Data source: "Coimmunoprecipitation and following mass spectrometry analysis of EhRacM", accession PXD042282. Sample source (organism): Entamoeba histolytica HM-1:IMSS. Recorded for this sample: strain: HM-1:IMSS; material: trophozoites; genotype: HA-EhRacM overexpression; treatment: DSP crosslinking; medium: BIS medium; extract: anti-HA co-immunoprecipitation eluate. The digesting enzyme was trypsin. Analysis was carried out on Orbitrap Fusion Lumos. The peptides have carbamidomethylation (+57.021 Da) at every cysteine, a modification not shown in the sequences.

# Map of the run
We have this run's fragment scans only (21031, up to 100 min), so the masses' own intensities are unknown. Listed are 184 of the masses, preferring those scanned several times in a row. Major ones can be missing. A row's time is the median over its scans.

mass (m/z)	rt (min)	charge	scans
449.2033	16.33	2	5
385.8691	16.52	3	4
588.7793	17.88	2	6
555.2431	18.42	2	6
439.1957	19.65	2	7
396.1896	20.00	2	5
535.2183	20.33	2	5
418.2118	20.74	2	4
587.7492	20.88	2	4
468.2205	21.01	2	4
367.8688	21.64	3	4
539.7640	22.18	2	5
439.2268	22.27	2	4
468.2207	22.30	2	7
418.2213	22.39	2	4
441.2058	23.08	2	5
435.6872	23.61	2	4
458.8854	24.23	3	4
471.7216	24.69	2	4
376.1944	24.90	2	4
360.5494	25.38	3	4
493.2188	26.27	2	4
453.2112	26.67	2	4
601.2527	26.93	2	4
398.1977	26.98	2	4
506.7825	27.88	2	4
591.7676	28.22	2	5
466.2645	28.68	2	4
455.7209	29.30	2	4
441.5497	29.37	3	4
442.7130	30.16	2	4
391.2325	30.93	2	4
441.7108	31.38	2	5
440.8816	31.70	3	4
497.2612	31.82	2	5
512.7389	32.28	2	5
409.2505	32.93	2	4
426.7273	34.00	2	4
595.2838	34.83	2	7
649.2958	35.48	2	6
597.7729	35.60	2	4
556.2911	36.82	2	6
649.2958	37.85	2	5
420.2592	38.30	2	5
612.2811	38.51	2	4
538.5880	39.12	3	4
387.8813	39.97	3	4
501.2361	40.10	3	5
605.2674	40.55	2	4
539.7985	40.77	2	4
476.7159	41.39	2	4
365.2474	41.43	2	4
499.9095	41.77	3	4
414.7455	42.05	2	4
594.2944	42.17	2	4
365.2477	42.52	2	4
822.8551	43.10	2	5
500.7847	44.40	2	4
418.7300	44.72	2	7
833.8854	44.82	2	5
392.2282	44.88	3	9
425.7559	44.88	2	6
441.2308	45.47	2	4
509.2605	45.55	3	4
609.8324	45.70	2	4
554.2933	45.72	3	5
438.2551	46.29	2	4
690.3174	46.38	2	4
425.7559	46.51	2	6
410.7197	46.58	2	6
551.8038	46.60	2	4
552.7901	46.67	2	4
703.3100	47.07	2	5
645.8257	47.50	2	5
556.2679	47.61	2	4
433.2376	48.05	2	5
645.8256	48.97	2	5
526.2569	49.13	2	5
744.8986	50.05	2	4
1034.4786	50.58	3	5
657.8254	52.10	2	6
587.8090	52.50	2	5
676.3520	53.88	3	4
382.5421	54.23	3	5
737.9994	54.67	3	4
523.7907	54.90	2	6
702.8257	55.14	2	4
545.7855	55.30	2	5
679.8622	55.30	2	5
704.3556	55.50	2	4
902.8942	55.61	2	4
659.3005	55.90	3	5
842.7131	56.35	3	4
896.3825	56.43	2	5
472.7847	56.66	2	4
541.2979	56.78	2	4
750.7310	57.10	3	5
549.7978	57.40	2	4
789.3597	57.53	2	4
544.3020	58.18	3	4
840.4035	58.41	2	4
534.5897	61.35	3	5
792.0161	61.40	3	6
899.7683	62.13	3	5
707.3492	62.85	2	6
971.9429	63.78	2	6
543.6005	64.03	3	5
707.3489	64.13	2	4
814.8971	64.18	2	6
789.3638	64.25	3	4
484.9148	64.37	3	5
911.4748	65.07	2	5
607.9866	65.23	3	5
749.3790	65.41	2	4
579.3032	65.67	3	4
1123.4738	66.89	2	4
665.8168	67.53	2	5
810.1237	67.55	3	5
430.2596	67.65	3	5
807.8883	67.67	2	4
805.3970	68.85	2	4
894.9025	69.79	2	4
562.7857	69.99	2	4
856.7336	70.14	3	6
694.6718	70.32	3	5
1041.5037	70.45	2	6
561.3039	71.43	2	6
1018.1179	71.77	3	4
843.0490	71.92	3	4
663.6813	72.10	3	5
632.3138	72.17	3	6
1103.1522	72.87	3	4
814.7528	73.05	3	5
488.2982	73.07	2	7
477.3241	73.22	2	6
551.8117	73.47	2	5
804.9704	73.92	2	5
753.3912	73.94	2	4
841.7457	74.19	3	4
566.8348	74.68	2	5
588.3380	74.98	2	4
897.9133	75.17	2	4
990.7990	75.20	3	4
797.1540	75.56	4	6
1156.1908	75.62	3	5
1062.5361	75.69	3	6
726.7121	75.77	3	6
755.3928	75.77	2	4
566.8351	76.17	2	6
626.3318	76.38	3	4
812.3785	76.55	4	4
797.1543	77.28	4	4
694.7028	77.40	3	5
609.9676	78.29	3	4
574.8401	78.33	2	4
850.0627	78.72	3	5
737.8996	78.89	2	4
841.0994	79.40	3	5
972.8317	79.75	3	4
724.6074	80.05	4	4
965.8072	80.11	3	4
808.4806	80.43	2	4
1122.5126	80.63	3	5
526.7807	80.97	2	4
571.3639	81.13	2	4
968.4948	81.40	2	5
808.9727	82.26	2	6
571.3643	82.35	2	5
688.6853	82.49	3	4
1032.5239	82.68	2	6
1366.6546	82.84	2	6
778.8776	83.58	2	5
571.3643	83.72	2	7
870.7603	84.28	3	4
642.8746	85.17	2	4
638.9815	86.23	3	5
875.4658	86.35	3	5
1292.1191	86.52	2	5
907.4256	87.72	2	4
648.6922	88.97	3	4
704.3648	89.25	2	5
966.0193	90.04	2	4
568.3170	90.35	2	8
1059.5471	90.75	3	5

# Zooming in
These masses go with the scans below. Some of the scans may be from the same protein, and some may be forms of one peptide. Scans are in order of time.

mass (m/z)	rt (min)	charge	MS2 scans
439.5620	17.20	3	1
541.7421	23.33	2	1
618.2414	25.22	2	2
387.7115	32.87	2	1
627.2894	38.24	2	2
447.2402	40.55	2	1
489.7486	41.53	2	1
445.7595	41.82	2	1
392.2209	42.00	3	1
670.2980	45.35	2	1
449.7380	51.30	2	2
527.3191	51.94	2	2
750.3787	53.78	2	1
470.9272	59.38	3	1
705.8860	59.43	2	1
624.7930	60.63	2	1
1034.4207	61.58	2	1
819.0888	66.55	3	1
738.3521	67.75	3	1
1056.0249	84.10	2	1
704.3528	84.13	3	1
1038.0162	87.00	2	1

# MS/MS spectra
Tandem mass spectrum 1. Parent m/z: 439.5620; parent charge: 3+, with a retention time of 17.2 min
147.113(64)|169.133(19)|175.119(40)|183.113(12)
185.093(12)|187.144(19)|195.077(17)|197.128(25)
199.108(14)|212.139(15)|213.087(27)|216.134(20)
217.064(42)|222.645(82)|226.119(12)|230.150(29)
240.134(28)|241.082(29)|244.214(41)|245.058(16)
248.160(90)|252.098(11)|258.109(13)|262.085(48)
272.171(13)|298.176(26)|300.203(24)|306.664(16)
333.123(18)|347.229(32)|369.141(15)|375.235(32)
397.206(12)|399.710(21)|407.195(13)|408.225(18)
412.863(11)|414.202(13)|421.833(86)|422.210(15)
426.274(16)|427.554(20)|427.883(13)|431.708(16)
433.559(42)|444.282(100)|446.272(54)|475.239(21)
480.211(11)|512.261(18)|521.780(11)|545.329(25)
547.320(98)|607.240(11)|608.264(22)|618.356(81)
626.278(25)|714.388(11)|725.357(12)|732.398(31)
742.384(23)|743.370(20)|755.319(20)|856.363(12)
Peptide candidates:
1. QEQKEETPVTK (confidence 0.99)
Fragment annotation: y1 = 147.113 | y4^2 = 222.645 | y2-H2O = 230.150 | b2-NH3 = 241.082 | y2 = 248.160 | b2 = 258.109 | internal TPV = 298.176 | y3 = 347.229 | b3-NH3 = 369.141 | y4-H2O = 426.274 | p-H2O^3 = 433.559 | y4 = 444.282 | y5 = 545.329 | b5-NH3 = 626.278 | b6-NH3 = 755.319 | b7-NH3 = 856.363
Likely co-fragmented peptide: M[+15.9949]NATATVR, 2+, precursor 440.22. Ions: y1 = 175.119 | b2 = 262.085 | b3 = 333.123 | y3 = 375.235 | y4 = 446.272 | y5 = 547.320 | y6 = 618.356 | y7 = 732.398

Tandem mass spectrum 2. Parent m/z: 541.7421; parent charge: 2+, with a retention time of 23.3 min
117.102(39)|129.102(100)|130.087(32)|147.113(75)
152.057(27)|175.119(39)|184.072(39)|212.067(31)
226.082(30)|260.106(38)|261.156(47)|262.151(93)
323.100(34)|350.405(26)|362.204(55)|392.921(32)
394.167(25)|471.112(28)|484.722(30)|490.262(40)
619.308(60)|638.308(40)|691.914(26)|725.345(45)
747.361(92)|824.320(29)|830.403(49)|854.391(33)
Peptide candidates:
1. NNESFETNK (confidence 0.99)
Fragment annotation: y1-H2O = 129.102 | y1-NH3 = 130.087 | y1 = 147.113 | b2-NH3 = 212.067 | y2 = 261.156 | y3 = 362.204 | y8^2 = 484.722 | y5 = 638.308 | y6 = 725.345 | y7 = 854.391

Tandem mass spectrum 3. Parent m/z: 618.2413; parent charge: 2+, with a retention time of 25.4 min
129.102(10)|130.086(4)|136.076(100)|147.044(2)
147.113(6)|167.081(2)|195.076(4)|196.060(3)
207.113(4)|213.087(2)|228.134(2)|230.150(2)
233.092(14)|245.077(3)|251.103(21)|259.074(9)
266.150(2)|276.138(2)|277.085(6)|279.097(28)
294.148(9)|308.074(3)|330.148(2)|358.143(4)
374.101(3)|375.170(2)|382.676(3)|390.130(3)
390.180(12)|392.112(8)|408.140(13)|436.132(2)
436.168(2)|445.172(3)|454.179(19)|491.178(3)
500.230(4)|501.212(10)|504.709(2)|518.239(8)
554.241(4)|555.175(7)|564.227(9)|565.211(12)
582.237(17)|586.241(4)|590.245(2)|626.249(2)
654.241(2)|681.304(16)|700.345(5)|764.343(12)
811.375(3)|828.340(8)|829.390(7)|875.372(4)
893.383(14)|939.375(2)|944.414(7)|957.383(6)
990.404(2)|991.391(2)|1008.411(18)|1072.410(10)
Peptide candidates:
1. YDEM[+15.9949]VQCM[+15.9949]K (confidence 0.99)
Fragment annotation: y1-H2O = 129.102 | y1-NH3 = 130.086 | Imm-Y = 136.076 | y1 = 147.113 | internal VQ = 228.134 | y2-CH4SO = 230.150 | internal DE = 245.077 | a2 = 251.103 | internal EM[+15.9949]-H2O = 259.074 | y2-H2O = 276.138 | internal EM[+15.9949] = 277.085 | b2 = 279.097 | y2 = 294.148 | internal CM[+15.9949] = 308.074 | internal DEM[+15.9949]-H2O = 374.101 | internal M[+15.9949]VQ = 375.170 | b3-H2O = 390.130 | y3-CH4SO = 390.180 | internal DEM[+15.9949] = 392.112 | b3 = 408.140 | internal QCM[+15.9949] = 436.132 | y3-H2O = 436.168 | y3 = 454.179 | b4-CH4SO = 491.178 | y4-CH4SO = 518.239 | b4 = 555.175 | y4-H2O = 564.227 | y4-NH3 = 565.211 | y4 = 582.237 | p-CH4SO^2 = 586.241 | b5-CH4SO = 590.245 | a5 = 626.249 | b5 = 654.241 | y5 = 681.304 | y6-CH4SO = 764.343 | y6 = 828.340 | y7-CH4SO = 893.383 | y7-H2O = 939.375 | y7 = 957.383 | y8-CH4SO = 1008.411 | y8 = 1072.410

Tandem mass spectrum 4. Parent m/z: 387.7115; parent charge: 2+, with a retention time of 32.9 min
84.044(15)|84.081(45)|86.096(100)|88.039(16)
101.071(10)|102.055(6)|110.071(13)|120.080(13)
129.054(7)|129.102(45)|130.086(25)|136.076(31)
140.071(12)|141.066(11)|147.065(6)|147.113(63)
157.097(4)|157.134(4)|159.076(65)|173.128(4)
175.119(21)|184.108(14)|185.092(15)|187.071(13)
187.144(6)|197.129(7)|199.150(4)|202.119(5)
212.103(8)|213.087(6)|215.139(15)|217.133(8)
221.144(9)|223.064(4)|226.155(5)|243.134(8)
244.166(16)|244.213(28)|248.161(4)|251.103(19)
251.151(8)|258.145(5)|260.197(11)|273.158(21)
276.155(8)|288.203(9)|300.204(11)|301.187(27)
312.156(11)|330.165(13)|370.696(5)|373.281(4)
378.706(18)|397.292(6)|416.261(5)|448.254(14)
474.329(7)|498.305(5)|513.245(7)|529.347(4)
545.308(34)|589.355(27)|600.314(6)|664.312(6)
Peptide candidates:
1. QTPFGPK (confidence 0.95)
Fragment annotation: Imm-Q-NH3 = 84.044 | Imm-K-NH3 = 84.081 | a1 = 101.071 | Imm-F = 120.080 | y1-H2O = 129.102 | y1-NH3 = 130.086 | y1 = 147.113 | a2 = 202.119 | b2-H2O = 212.103 | b2-NH3 = 213.087 | y2-H2O = 226.155 | y2 = 244.166 | y5^2 = 273.158 | y3 = 301.187 | p-H2O^2 = 378.706 | y4 = 448.254 | b5-H2O = 513.245 | y5 = 545.308

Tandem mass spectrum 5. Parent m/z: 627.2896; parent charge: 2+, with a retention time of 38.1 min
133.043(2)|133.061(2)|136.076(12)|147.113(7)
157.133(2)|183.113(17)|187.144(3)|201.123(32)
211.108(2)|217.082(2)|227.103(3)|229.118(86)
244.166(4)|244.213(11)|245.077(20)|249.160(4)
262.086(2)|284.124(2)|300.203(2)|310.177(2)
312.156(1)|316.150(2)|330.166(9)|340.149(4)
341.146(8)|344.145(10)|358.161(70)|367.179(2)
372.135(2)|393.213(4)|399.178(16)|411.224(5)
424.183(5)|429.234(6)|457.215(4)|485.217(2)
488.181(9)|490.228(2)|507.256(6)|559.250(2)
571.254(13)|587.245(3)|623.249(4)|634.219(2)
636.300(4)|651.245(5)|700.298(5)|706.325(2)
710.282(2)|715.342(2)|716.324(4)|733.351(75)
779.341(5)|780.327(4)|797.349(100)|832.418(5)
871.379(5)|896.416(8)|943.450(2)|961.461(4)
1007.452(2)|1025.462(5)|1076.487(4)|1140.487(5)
Peptide candidates:
1. LDEVPENM[+15.9949]YK (confidence 0.99)
Fragment annotation: Imm-Y = 136.076 | y1 = 147.113 | a2 = 201.123 | b2-H2O = 211.108 | internal DE-CO = 217.082 | internal PE = 227.103 | b2 = 229.118 | internal DE = 245.077 | internal NM[+15.9949] = 262.086 | y2 = 310.177 | a3 = 330.166 | b3-H2O = 340.149 | internal PEN = 341.146 | internal DEV = 344.145 | b3 = 358.161 | y6-CH4SO^2 = 367.179 | y3-CH4SO = 393.213 | y6^2 = 399.178 | y3 = 457.215 | internal PENM[+15.9949] = 488.181 | y4-CH4SO = 507.256 | y4 = 571.254 | y5-CH4SO = 636.300 | internal PENM[+15.9949]Y = 651.245 | y5 = 700.298 | y6-CH4SO = 733.351 | y6-H2O = 779.341 | y6 = 797.349 | y7-CH4SO = 832.418 | y7 = 896.416 | y8-CH4SO = 961.461 | y8-H2O = 1007.452 | y8 = 1025.462 | y9-CH4SO = 1076.487 | y9 = 1140.487

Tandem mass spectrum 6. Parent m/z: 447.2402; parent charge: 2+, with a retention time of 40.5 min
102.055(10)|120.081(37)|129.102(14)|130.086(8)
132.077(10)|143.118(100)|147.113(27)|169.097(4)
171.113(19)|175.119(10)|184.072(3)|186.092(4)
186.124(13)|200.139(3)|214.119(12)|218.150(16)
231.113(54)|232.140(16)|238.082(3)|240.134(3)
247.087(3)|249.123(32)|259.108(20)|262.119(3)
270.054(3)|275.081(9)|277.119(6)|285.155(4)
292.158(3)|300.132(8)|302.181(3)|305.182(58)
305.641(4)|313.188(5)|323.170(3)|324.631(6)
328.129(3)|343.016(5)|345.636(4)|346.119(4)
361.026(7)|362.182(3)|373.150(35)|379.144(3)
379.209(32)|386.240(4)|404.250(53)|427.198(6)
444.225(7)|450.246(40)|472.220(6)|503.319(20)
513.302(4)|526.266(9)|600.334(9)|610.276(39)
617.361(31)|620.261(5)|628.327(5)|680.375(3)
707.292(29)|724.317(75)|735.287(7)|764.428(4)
Peptide candidates:
1. EFNVVSAK (confidence 0.99)
Fragment annotation: a1 = 102.055 | Imm-F = 120.081 | y1-H2O = 129.102 | y1-NH3 = 130.086 | y1 = 147.113 | y2-H2O = 200.139 | y2 = 218.150 | a2 = 249.123 | b2-H2O = 259.108 | b2 = 277.119 | y3 = 305.182 | internal NVV = 313.188 | b3-H2O = 373.150 | y4-H2O = 386.240 | y4 = 404.250 | b4-H2O = 472.220 | y5 = 503.319 | y6-NH3 = 600.334 | y6 = 617.361 | y7 = 764.428
Likely co-fragmented peptide: GLNCAFGR, 2+, precursor 447.72. Ions: b2 = 171.113 | y1 = 175.119 | y2 = 232.140 | b3 = 285.155 | y3 = 379.209 | y4 = 450.246 | y5 = 610.276 | y6 = 724.317

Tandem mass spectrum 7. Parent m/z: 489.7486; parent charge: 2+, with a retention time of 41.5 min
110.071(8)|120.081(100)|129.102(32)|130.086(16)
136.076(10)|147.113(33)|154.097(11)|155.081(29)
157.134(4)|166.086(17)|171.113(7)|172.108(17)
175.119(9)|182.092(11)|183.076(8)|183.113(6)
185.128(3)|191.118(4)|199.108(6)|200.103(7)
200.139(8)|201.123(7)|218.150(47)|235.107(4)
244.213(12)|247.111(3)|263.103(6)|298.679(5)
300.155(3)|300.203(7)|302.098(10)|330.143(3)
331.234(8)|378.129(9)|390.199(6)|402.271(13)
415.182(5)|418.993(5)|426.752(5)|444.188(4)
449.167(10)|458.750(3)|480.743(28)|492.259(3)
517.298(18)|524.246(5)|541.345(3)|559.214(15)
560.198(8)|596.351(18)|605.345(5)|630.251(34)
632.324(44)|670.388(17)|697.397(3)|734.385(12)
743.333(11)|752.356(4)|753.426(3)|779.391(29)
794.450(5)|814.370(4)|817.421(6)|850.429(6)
Peptide candidates:
1. QAFDDAIAK (confidence 0.99)
Fragment annotation: Imm-F = 120.081 | y1-H2O = 129.102 | y1-NH3 = 130.086 | y1 = 147.113 | internal AI-CO = 157.134 | a2 = 172.108 | b2-H2O = 182.092 | b2-NH3 = 183.076 | internal AI = 185.128 | b2 = 200.103 | y2-H2O = 200.139 | y2-NH3 = 201.123 | y2 = 218.150 | internal FD-CO = 235.107 | internal FD = 263.103 | internal DAI = 300.155 | internal DDA = 302.098 | b3-NH3 = 330.143 | y3 = 331.234 | internal FDD = 378.129 | y7^2 = 390.199 | y4 = 402.271 | internal DDAI = 415.182 | b4-H2O = 444.188 | internal AFDD = 449.167 | p-H2O^2 = 480.743 | y5 = 517.298 | b5-H2O = 559.214 | b5-NH3 = 560.198 | b6-H2O = 630.251 | y6 = 632.324 | b7-H2O = 743.333 | y7 = 779.391 | b8-H2O = 814.370 | y8 = 850.429

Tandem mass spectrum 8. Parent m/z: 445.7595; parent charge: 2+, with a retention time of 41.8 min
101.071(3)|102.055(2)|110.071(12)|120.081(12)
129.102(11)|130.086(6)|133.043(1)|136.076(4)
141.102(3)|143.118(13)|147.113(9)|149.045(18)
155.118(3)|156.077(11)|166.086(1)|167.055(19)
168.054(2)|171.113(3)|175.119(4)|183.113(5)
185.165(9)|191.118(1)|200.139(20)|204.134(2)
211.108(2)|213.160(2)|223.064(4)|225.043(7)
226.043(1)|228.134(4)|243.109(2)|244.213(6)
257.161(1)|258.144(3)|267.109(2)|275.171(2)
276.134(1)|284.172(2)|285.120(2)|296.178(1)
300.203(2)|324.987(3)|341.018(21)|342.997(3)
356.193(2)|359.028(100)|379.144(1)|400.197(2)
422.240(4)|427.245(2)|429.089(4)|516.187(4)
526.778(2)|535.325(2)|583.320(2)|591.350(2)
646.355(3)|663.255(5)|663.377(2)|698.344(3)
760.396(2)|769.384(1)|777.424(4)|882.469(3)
Peptide candidates:
1. LNQIFQK (confidence 0.98)
Fragment annotation: Imm-Q = 101.071 | Imm-F = 120.081 | y1-H2O = 129.102 | y1-NH3 = 130.086 | y1 = 147.113 | a2 = 200.139 | b2-NH3 = 211.108 | b2 = 228.134 | y2-H2O = 257.161 | y2-NH3 = 258.144 | y2 = 275.171 | b3 = 356.193 | y3 = 422.240 | y4 = 535.325 | y5-NH3 = 646.355 | y5 = 663.377 | y6-NH3 = 760.396 | y6 = 777.424

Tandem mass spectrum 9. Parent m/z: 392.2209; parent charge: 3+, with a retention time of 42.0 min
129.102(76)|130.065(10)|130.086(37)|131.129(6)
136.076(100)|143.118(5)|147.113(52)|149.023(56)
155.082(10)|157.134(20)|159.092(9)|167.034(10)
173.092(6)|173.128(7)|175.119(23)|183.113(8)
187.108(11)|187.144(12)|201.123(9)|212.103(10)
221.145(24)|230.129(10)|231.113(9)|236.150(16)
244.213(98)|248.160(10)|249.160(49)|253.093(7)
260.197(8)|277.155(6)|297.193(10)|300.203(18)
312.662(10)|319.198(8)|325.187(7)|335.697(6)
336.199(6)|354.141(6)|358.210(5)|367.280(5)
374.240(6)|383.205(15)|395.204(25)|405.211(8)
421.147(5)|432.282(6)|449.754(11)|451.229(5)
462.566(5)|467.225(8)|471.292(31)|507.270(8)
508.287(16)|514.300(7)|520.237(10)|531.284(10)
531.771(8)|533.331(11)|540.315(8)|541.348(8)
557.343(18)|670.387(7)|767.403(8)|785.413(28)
Peptide candidates:
1. IYIDHTLATK (confidence 0.99)
Fragment annotation: y1-H2O = 129.102 | y1-NH3 = 130.086 | Imm-Y = 136.076 | y1 = 147.113 | y2 = 248.160 | a2 = 249.160 | b2 = 277.155 | b5-H2O^2 = 312.662 | y3 = 319.198 | y6^2 = 335.697 | internal DHT = 354.141 | y4 = 432.282 | y8^2 = 449.754 | internal IDHT = 467.225 | y9^2 = 531.284 | y5 = 533.331 | y6 = 670.387 | y7-H2O = 767.403 | y7 = 785.413

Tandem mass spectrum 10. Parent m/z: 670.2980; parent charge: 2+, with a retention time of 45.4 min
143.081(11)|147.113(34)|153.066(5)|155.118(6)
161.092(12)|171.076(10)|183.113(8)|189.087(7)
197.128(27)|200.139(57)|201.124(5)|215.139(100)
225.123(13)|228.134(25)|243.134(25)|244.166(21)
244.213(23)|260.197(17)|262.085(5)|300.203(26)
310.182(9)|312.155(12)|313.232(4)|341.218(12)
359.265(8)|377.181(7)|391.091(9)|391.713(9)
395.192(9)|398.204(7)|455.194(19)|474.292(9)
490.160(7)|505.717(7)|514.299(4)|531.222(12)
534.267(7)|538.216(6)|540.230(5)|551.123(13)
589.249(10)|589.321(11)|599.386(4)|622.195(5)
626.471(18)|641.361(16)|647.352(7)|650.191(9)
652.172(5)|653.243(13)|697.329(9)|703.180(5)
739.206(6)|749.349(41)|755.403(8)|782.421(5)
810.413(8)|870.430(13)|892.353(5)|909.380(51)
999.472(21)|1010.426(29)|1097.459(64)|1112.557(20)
Peptide candidates:
1. ELSTCCDDVLK (confidence 0.99)
Fragment annotation: y1 = 147.113 | internal ST-CO = 161.092 | internal ST-H2O = 171.076 | internal LS-H2O = 183.113 | internal ST = 189.087 | internal LS = 201.124 | a2 = 215.139 | b2-H2O = 225.123 | b2 = 243.134 | y2 = 260.197 | internal TC = 262.085 | b3-H2O = 312.155 | y3 = 359.265 | internal CDD = 391.091 | y7^2 = 455.194 | y4 = 474.292 | internal CDDV = 490.160 | y8^2 = 505.717 | y9-H2O^2 = 540.230 | internal CCDD = 551.123 | y5 = 589.321 | y6 = 749.349 | y7-NH3 = 892.353 | y7 = 909.380 | y8 = 1010.426 | y9 = 1097.459
Likely co-fragmented peptide: NLLEDNPTAQPK, 2+, precursor 670.35. Ions: b2 = 228.134 | y2 = 244.166 | b3 = 341.218 | y6 = 641.361 | y7 = 755.403 | y8 = 870.430 | y9 = 999.472 | y10 = 1112.557

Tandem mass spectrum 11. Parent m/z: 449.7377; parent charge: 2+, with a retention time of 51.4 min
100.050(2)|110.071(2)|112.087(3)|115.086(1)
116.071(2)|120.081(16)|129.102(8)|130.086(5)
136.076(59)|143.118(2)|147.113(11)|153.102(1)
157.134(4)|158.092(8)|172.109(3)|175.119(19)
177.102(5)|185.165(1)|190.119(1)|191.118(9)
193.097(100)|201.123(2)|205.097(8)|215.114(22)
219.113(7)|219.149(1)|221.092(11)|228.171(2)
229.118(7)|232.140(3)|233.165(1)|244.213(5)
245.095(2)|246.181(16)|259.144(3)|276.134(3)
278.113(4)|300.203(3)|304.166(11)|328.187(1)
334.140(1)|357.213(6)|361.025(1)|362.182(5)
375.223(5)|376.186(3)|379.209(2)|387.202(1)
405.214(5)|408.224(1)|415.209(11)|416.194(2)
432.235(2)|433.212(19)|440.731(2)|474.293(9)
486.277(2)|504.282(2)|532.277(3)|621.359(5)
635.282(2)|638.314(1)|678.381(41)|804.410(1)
Peptide candidates:
1. GYGFVEVK (confidence 0.99)
Fragment annotation: Imm-F = 120.081 | y1-H2O = 129.102 | y1-NH3 = 130.086 | Imm-Y = 136.076 | y1 = 147.113 | internal GF-CO = 177.102 | a2 = 193.097 | internal VE-CO = 201.123 | internal GF = 205.097 | b2 = 221.092 | y2-H2O = 228.171 | internal VE = 229.118 | y2 = 246.181 | b3 = 278.113 | internal GFV = 304.166 | internal VEV = 328.187 | y3-H2O = 357.213 | y3 = 375.223 | internal FVE = 376.186 | p-H2O^2 = 440.731 | y4 = 474.293 | y5 = 621.359 | b6-H2O = 635.282 | y6 = 678.381

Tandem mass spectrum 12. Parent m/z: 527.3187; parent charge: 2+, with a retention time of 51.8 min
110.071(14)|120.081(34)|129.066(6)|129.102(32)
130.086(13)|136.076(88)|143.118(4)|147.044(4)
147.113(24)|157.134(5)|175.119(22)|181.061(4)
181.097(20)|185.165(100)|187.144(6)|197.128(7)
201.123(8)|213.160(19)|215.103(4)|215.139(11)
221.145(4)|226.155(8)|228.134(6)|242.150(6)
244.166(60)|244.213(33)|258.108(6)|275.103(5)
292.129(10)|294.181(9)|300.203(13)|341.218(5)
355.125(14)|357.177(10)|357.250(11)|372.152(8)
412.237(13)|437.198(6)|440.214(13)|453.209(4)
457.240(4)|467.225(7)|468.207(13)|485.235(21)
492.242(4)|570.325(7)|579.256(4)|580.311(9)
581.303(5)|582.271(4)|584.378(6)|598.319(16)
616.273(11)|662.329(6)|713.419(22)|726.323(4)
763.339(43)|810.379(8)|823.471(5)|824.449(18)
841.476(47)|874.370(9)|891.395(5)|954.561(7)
Peptide candidates:
1. VIQENLLPK (confidence 0.99)
Fragment annotation: y1-H2O = 129.102 | y1-NH3 = 130.086 | y1 = 147.113 | a2 = 185.165 | b2 = 213.160 | y2-H2O = 226.155 | y2 = 244.166 | b3 = 341.218 | internal ENL = 357.177 | y3 = 357.250 | internal QEN = 372.152 | y7-H2O^2 = 412.237 | internal IQEN = 485.235 | y5 = 584.378 | y6 = 713.419 | y7-H2O = 823.471 | y7-NH3 = 824.449 | y7 = 841.476 | y8 = 954.561

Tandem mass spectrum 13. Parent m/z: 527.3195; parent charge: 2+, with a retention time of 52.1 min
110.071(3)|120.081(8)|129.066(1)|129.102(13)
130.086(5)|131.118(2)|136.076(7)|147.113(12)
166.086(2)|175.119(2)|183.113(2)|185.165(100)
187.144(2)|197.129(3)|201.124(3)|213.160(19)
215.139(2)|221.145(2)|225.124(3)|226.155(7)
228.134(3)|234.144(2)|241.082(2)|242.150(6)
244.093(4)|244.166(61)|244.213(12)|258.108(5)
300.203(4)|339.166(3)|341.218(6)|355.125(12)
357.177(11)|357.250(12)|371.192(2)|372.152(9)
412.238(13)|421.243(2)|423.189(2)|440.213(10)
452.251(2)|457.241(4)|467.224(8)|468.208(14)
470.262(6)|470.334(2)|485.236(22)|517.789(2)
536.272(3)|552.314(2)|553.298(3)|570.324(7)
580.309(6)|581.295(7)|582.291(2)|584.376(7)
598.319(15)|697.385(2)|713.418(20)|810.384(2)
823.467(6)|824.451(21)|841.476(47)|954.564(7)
The same precursor as scan 12 and at about the same time. Shared peaks include scan 12's b3, y1, y2, y3, y5, y6, y7 and y8.
Peptide candidates:
1. VIQENLLPK (confidence 0.99)
Fragment annotation: y1-H2O = 129.102 | y1-NH3 = 130.086 | y1 = 147.113 | a2 = 185.165 | b2 = 213.160 | y2-H2O = 226.155 | internal NL = 228.134 | internal IQ = 242.150 | internal EN = 244.093 | y2 = 244.166 | internal QE = 258.108 | internal ENL-H2O = 339.166 | b3 = 341.218 | internal ENL = 357.177 | y3 = 357.250 | internal IQE = 371.192 | internal QEN = 372.152 | y7-H2O^2 = 412.238 | y7^2 = 421.243 | b4-H2O = 452.251 | b4 = 470.262 | y4 = 470.334 | internal IQEN = 485.236 | y5 = 584.376 | b6 = 697.385 | y6 = 713.418 | y7-H2O = 823.467 | y7-NH3 = 824.451 | y7 = 841.476 | y8 = 954.564

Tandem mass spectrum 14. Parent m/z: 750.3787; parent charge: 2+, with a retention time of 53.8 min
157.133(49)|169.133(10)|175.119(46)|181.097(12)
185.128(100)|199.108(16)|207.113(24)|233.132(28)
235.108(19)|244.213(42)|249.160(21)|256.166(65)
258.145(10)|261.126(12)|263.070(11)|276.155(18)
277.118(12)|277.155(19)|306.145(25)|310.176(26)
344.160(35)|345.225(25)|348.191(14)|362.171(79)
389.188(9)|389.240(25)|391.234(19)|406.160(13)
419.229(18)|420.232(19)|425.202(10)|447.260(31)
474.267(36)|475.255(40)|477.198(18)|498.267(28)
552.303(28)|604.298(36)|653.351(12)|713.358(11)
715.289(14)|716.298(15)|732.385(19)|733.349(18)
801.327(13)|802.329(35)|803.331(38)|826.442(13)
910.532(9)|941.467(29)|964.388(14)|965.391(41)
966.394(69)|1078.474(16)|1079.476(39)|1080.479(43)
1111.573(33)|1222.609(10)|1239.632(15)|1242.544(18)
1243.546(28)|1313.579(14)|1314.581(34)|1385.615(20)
Peptide candidates:
1. M[+15.9949]IQGIDLSQPPER (confidence 0.90)
Fragment annotation: y1 = 175.119 | a2 = 233.132 | b2 = 261.126 | b3 = 389.188 | y4 = 498.267 | y6 = 713.358 | y7 = 826.442 | y8 = 941.467 | y10 = 1111.573 | y11-NH3 = 1222.609 | y11 = 1239.632

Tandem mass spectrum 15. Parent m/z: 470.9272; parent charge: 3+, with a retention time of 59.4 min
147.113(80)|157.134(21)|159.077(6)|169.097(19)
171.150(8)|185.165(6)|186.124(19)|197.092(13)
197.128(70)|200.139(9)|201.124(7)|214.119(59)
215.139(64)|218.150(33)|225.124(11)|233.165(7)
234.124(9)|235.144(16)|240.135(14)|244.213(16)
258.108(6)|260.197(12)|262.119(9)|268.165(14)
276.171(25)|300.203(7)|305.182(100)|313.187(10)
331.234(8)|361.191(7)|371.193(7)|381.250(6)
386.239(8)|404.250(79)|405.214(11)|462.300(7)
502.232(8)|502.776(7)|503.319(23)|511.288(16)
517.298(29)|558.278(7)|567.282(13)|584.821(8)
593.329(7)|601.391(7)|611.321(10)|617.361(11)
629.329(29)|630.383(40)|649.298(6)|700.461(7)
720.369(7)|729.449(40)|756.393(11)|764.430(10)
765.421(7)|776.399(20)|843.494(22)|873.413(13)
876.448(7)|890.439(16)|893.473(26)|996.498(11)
Against scan 6, the neutral mass is about 517.29 Da heavier. Recurring here: scan 6's y1, y2, y3, y4, y5, y6 and y7.
Peptide candidates:
1. EIFKEFNVVSAK (confidence 0.99)
Fragment annotation: y1 = 147.113 | internal SA = 159.077 | y2-H2O = 200.139 | y2-NH3 = 201.124 | a2 = 215.139 | y2 = 218.150 | b2-H2O = 225.124 | internal FN-CO = 234.124 | internal FN = 262.119 | internal FK = 276.171 | y3 = 305.182 | y4-H2O = 386.239 | y4 = 404.250 | internal FKE = 405.214 | y9-NH3^2 = 502.776 | y5 = 503.319 | y9^2 = 511.288 | y10^2 = 584.821 | y6 = 617.361 | b5-H2O = 629.329 | y7 = 764.430 | b6-H2O = 776.399 | y8-NH3 = 876.448 | b7-H2O = 890.439 | y8 = 893.473
Likely co-fragmented peptide: VNVLADALK, 2+, precursor 471.79. Ions: b2 = 214.119 | y2 = 260.197 | b3 = 313.187 | y3 = 331.234 | y5 = 517.298 | y6 = 630.383 | y7 = 729.449 | y8 = 843.494

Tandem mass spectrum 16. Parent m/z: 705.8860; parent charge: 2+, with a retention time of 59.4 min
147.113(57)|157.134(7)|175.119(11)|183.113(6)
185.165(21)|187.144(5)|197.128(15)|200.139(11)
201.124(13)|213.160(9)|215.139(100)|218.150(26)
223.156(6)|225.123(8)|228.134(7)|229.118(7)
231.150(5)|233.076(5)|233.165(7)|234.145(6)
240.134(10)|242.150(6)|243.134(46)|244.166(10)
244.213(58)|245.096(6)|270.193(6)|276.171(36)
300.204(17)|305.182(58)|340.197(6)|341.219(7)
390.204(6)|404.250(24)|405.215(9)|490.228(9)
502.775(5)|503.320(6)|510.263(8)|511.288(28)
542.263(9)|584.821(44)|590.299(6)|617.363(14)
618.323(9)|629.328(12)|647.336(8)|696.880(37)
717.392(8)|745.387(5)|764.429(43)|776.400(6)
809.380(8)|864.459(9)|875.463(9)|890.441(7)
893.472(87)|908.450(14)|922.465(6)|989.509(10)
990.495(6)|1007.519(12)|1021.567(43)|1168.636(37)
The same neutral mass as scan 15, in a different charge state and at about the same time. Shared peaks include scan 15's y3, y4, y5, y6, y7, y8, y9^2 and y10^2.
Peptide candidates:
1. EIFKEFNVVSAK (confidence 0.99)
Fragment annotation: y1 = 147.113 | y2-H2O = 200.139 | y2-NH3 = 201.124 | a2 = 215.139 | y2 = 218.150 | b2-H2O = 225.123 | b2 = 243.134 | internal FK = 276.171 | y3 = 305.182 | b3 = 390.204 | y4 = 404.250 | internal FKE = 405.215 | internal EFNV = 490.228 | y9-NH3^2 = 502.775 | y5 = 503.320 | y9^2 = 511.288 | y10^2 = 584.821 | y6 = 617.363 | b5-H2O = 629.328 | b5 = 647.336 | p-H2O^2 = 696.880 | y7 = 764.429 | b6-H2O = 776.400 | y8-H2O = 875.463 | b7-H2O = 890.441 | y8 = 893.472 | b7 = 908.450 | b8-H2O = 989.509 | b8-NH3 = 990.495 | b8 = 1007.519 | y9 = 1021.567 | y10 = 1168.636

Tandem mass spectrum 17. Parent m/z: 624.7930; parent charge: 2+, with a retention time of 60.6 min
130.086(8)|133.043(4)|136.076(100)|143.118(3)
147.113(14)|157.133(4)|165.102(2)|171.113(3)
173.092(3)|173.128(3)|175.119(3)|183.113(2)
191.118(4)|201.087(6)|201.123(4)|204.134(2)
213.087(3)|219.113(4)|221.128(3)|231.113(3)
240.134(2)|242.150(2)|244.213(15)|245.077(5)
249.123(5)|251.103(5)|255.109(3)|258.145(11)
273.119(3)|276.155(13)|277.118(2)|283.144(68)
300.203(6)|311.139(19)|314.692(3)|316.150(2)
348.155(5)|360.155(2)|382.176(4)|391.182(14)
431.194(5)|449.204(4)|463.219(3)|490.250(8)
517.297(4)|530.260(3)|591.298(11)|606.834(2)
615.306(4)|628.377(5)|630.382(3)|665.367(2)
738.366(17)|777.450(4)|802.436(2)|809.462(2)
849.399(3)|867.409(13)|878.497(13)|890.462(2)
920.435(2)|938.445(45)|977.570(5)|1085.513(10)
Peptide candidates:
1. YFAEFTVDEK (confidence 0.99)
Fragment annotation: y1-NH3 = 130.086 | Imm-Y = 136.076 | y1 = 147.113 | internal AE-CO = 173.092 | internal TV-CO = 173.128 | internal TV-H2O = 183.113 | internal FA-CO = 191.118 | internal AE = 201.087 | internal TV = 201.123 | internal FA = 219.113 | internal FT-CO = 221.128 | internal FT-H2O = 231.113 | internal DE = 245.077 | internal FT = 249.123 | y2-H2O = 258.145 | y2 = 276.155 | internal EF = 277.118 | a2 = 283.144 | b2 = 311.139 | internal TVD = 316.150 | internal FAE = 348.155 | b3 = 382.176 | y3 = 391.182 | internal AEFT = 449.204 | internal FTVD = 463.219 | y4 = 490.250 | y5 = 591.298 | y6 = 738.366 | y7-H2O = 849.399 | y7 = 867.409 | y8-H2O = 920.435 | y8 = 938.445 | y9 = 1085.513
Likely co-fragmented peptide: GSQVTFIQLEK, 2+, precursor 625.34. Ions: b3 = 273.119 | y4 = 517.297 | y5 = 630.382 | y6 = 777.450 | y7 = 878.497 | y8 = 977.570

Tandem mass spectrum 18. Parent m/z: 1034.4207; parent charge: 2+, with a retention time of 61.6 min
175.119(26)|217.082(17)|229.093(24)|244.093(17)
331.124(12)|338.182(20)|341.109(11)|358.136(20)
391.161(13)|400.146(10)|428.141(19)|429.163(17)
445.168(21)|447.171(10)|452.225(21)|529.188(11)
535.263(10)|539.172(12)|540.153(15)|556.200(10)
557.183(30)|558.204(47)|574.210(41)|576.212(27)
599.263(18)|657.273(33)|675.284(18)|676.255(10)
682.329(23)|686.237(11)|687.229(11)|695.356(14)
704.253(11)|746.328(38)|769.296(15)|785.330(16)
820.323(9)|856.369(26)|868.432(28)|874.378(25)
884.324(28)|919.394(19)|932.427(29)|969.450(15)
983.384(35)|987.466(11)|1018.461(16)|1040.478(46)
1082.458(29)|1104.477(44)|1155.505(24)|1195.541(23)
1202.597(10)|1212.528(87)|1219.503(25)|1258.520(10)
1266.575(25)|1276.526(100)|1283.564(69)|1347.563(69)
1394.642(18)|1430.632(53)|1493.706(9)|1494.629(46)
Peptide candidates: none found

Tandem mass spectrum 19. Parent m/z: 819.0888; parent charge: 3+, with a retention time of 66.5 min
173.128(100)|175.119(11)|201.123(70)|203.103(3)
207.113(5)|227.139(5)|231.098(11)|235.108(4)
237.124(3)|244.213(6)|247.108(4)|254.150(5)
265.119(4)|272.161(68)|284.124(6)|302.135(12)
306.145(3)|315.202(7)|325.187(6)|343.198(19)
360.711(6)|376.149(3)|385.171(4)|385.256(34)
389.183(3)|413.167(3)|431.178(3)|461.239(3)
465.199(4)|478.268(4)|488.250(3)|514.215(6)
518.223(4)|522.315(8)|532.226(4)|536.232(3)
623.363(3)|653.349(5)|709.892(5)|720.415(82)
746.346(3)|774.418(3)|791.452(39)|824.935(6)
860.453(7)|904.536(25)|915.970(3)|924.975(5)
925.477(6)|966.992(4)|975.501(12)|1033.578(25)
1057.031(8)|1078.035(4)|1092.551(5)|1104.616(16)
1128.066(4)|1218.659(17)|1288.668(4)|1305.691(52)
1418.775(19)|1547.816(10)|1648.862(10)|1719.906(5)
Peptide candidates:
1. SLAAYTEATEISNAELAPTHPIR (confidence 0.99)
Fragment annotation: a2 = 173.128 | y1 = 175.119 | b2 = 201.123 | internal TE-CO = 203.103 | internal AY-CO = 207.113 | internal TE = 231.098 | internal AY = 235.108 | internal YT-CO = 237.124 | internal YT-H2O = 247.108 | b3-H2O = 254.150 | internal YT = 265.119 | b3 = 272.161 | internal TEA-H2O = 284.124 | internal TEA = 302.135 | internal AAY = 306.145 | a4 = 315.202 | b4-H2O = 325.187 | b4 = 343.198 | y6^2 = 360.711 | y3 = 385.256 | internal EATE = 431.178 | internal AYTE = 465.199 | b5-H2O = 488.250 | y4 = 522.315 | y5 = 623.363 | y12^2 = 653.349 | y13^2 = 709.892 | y6 = 720.415 | y14^2 = 774.418 | y7 = 791.452 | y15^2 = 824.935 | y16^2 = 860.453 | y8 = 904.536 | y17-H2O^2 = 915.970 | y17^2 = 924.975 | y17^2+i = 925.477 | y18-NH3^2 = 966.992 | y18^2 = 975.501 | y9 = 1033.578 | y19^2 = 1057.031 | y20^2 = 1092.551 | y10 = 1104.616 | y21^2 = 1128.066 | y11 = 1218.659 | y12-NH3 = 1288.668 | y12 = 1305.691 | y13 = 1418.775 | y14 = 1547.816 | y15 = 1648.862 | y16 = 1719.906

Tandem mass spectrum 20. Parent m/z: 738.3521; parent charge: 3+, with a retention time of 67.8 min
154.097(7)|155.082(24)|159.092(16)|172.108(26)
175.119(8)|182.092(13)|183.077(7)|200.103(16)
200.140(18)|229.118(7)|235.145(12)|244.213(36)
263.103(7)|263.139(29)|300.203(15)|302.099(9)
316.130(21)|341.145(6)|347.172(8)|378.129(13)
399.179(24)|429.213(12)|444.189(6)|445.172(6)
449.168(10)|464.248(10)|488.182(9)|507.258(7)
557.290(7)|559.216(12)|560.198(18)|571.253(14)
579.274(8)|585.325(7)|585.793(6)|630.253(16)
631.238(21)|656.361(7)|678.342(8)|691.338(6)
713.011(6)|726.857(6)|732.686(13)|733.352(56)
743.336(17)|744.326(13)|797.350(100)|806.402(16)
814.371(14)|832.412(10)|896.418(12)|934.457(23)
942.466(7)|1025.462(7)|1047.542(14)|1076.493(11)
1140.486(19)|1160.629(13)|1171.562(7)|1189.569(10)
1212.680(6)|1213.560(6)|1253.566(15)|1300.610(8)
Against scan 5, this peptide measures about 959.47 Da heavier. The peaks in common include scan 5's y4, y6, y6^2, y7, y8 and y9.
Peptide candidates:
1. QAFDDAIAKLDEVPENM[+15.9949]YK (confidence 0.99)
Fragment annotation: a2 = 172.108 | b2-H2O = 182.092 | b2-NH3 = 183.077 | b2 = 200.103 | internal AK = 200.140 | internal LD = 229.118 | internal FD = 263.103 | internal DDA = 302.099 | internal PEN = 341.145 | b3 = 347.172 | internal FDD = 378.129 | y6^2 = 399.179 | b4-H2O = 444.189 | b4-NH3 = 445.172 | internal AFDD = 449.168 | internal PENM[+15.9949] = 488.182 | y4-CH4SO = 507.258 | b5-H2O = 559.216 | b5-NH3 = 560.198 | y4 = 571.253 | b11-H2O^2 = 585.793 | b6-H2O = 630.253 | b6-NH3 = 631.238 | y11^2 = 691.338 | y12^2 = 726.857 | y6-CH4SO = 733.352 | b7-H2O = 743.336 | b7-NH3 = 744.326 | y6 = 797.350 | b8-H2O = 814.371 | y7 = 896.418 | b9-H2O = 942.466 | y8 = 1025.462 | y9-CH4SO = 1076.493 | y9 = 1140.486 | b11-NH3 = 1171.562 | y10-CH4SO = 1189.569 | y10 = 1253.566 | b12-NH3 = 1300.610

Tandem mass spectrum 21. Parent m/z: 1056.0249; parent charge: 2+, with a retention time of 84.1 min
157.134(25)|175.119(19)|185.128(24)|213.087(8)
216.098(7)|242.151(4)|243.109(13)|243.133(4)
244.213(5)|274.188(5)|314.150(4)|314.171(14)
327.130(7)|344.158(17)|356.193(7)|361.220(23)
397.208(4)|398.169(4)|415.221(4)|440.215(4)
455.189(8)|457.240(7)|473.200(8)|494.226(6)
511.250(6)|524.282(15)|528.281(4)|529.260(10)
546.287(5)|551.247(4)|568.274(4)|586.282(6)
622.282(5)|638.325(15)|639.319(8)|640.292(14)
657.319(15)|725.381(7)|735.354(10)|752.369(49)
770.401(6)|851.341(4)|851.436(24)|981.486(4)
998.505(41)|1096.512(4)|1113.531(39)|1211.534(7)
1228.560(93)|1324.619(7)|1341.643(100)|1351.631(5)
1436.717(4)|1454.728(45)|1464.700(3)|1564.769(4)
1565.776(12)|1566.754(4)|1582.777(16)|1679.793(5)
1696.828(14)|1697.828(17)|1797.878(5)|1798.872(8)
Peptide candidates:
1. ALETNQLLDDFVNNYSVR (confidence 0.99)
Fragment annotation: a2 = 157.134 | y1 = 175.119 | b2 = 185.128 | internal TN = 216.098 | internal QL = 242.151 | internal NQ = 243.109 | internal LE = 243.133 | y2 = 274.188 | b3 = 314.171 | internal TNQ = 344.158 | internal NQL = 356.193 | y3 = 361.220 | b4-H2O = 397.208 | b4 = 415.221 | internal TNQL = 457.240 | internal ETNQ = 473.200 | b5-H2O = 511.250 | y4 = 524.282 | b5 = 529.260 | y5 = 638.325 | b6-NH3 = 640.292 | b6 = 657.319 | y6 = 752.369 | b7 = 770.401 | y7 = 851.436 | b9-NH3 = 981.486 | b10-NH3 = 1096.512 | y10-NH3 = 1211.534 | y10 = 1228.560 | y11-NH3 = 1324.619 | y11 = 1341.643 | y12-H2O = 1436.717 | y12 = 1454.728 | y13-H2O = 1564.769 | y13 = 1582.777 | y14-NH3 = 1679.793 | y14 = 1696.828 | y14+i = 1697.828 | y15 = 1797.878 | y15+i = 1798.872

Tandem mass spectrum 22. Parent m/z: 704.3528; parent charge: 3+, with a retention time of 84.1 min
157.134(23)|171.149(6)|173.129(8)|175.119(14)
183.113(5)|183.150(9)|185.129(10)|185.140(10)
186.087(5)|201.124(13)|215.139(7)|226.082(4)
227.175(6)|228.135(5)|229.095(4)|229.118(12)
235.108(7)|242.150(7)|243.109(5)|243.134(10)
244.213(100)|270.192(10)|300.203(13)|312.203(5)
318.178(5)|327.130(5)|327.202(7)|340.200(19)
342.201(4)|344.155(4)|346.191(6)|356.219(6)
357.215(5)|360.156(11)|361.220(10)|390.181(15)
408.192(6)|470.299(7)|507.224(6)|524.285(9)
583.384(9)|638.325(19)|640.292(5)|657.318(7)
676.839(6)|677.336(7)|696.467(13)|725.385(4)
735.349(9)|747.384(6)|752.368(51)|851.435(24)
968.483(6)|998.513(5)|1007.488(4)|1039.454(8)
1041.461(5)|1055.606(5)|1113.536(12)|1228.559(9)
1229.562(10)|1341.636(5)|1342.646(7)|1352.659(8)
Same neutral mass as scan 21, at another charge and at about the same time. Recurring here: that scan's y1, y3, y4, y5, y6, y7, y10 and y11.
Peptide candidates:
1. ALETNQLLDDFVNNYSVR (confidence 0.99)
Fragment annotation: a2 = 157.134 | y1 = 175.119 | b2 = 185.129 | internal LLD = 342.201 | internal TNQ = 344.155 | y3 = 361.220 | y4 = 524.285 | y5 = 638.325 | b6-NH3 = 640.292 | b6 = 657.318 | y6-NH3 = 735.349 | y6 = 752.368 | y7 = 851.435 | b9 = 998.513 | b10 = 1113.536 | y10 = 1228.559 | y10+i = 1229.562 | y11 = 1341.636 | b12-NH3 = 1342.646

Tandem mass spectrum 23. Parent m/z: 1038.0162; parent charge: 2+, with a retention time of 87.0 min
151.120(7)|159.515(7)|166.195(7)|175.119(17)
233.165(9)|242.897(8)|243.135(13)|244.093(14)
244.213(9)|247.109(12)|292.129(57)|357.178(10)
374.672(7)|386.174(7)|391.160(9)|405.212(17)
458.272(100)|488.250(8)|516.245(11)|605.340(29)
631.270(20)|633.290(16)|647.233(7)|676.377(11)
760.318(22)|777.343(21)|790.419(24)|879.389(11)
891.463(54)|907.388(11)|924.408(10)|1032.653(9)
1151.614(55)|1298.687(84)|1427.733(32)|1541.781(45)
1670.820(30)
Peptide candidates:
1. SGFLENEFIFTNAFPSVR (confidence 0.99)
Fragment annotation: y1 = 175.119 | internal LE = 243.135 | internal EN = 244.093 | b3 = 292.129 | internal LEN = 357.178 | internal NEF = 391.160 | b4 = 405.212 | y4 = 458.272 | b5-H2O = 516.245 | y5 = 605.340 | b6-NH3 = 631.270 | y6 = 676.377 | b7-NH3 = 760.318 | b7 = 777.343 | y7 = 790.419 | y8 = 891.463 | b8-NH3 = 907.388 | b8 = 924.408 | y10 = 1151.614 | y11 = 1298.687 | y12 = 1427.733 | y13 = 1541.781 | y14 = 1670.820

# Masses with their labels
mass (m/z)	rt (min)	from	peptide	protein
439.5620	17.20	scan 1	QEQKEETPVTK	Enhancer binding protein-2, putative (C4LV48)
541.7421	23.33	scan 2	NNESFETNK	SPRY domain protein (C4M6N2)
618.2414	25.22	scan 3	YDEM[+15.9949]VQCM[+15.9949]K	EHI_025360
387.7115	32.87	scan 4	QTPFGPK	SPRY domain protein (C4M6N2)
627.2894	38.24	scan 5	LDEVPENM[+15.9949]YK	EHI_025360
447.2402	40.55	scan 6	EFNVVSAK	Enhancer binding protein-2, putative (C4LV48)
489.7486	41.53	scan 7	QAFDDAIAK	EHI_025360
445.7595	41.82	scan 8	LNQIFQK	SPRY domain protein (C4M6N2)
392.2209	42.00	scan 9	IYIDHTLATK	SPRY domain protein (C4M6N2)
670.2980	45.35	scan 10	ELSTCCDDVLK	EHI_025360
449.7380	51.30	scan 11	GYGFVEVK	Enhancer binding protein-2, putative (C4LV48)
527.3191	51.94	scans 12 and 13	VIQENLLPK	EHI_025360
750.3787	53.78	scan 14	M[+15.9949]IQGIDLSQPPER	SPRY domain protein (C4M6N2)
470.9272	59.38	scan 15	EIFKEFNVVSAK	Enhancer binding protein-2, putative (C4LV48)
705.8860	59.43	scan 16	EIFKEFNVVSAK	Enhancer binding protein-2, putative (C4LV48)
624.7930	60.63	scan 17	YFAEFTVDEK	EHI_025360
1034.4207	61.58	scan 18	unknown	-
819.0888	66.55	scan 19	SLAAYTEATEISNAELAPTHPIR	EHI_025360
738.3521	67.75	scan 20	QAFDDAIAKLDEVPENM[+15.9949]YK	EHI_025360
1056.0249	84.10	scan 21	ALETNQLLDDFVNNYSVR	SPRY domain protein (C4M6N2)
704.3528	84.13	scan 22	ALETNQLLDDFVNNYSVR	SPRY domain protein (C4M6N2)
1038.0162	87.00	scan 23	SGFLENEFIFTNAFPSVR	SPRY domain protein (C4M6N2)

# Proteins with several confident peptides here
- Scans 1, 6, 11, 15 and 16: 4 peptides of Enhancer binding protein-2, putative (EHI_182670, C4LV48). These scans cover residues 155-166, 180-187 and 218-228 of its 229 residues.
- Scans 2, 4, 8, 9, 14, 21, 22 and 23: 7 peptides of SPRY domain protein (EHI_161890, C4M6N2). These scans cover residues 9-15, 65-82, 142-148, 380-392, 414-431, 502-510 and 796-805 of its 1034 residues.
- Scans 3, 5, 7, 10, 12, 13, 17, 19 and 20: 8 peptides of 14-3-3 protein 1 (EHI_025360, P42648). These scans cover residues 20-28, 92-111, 131-140, 148-170 and 197-215 of its 239 residues.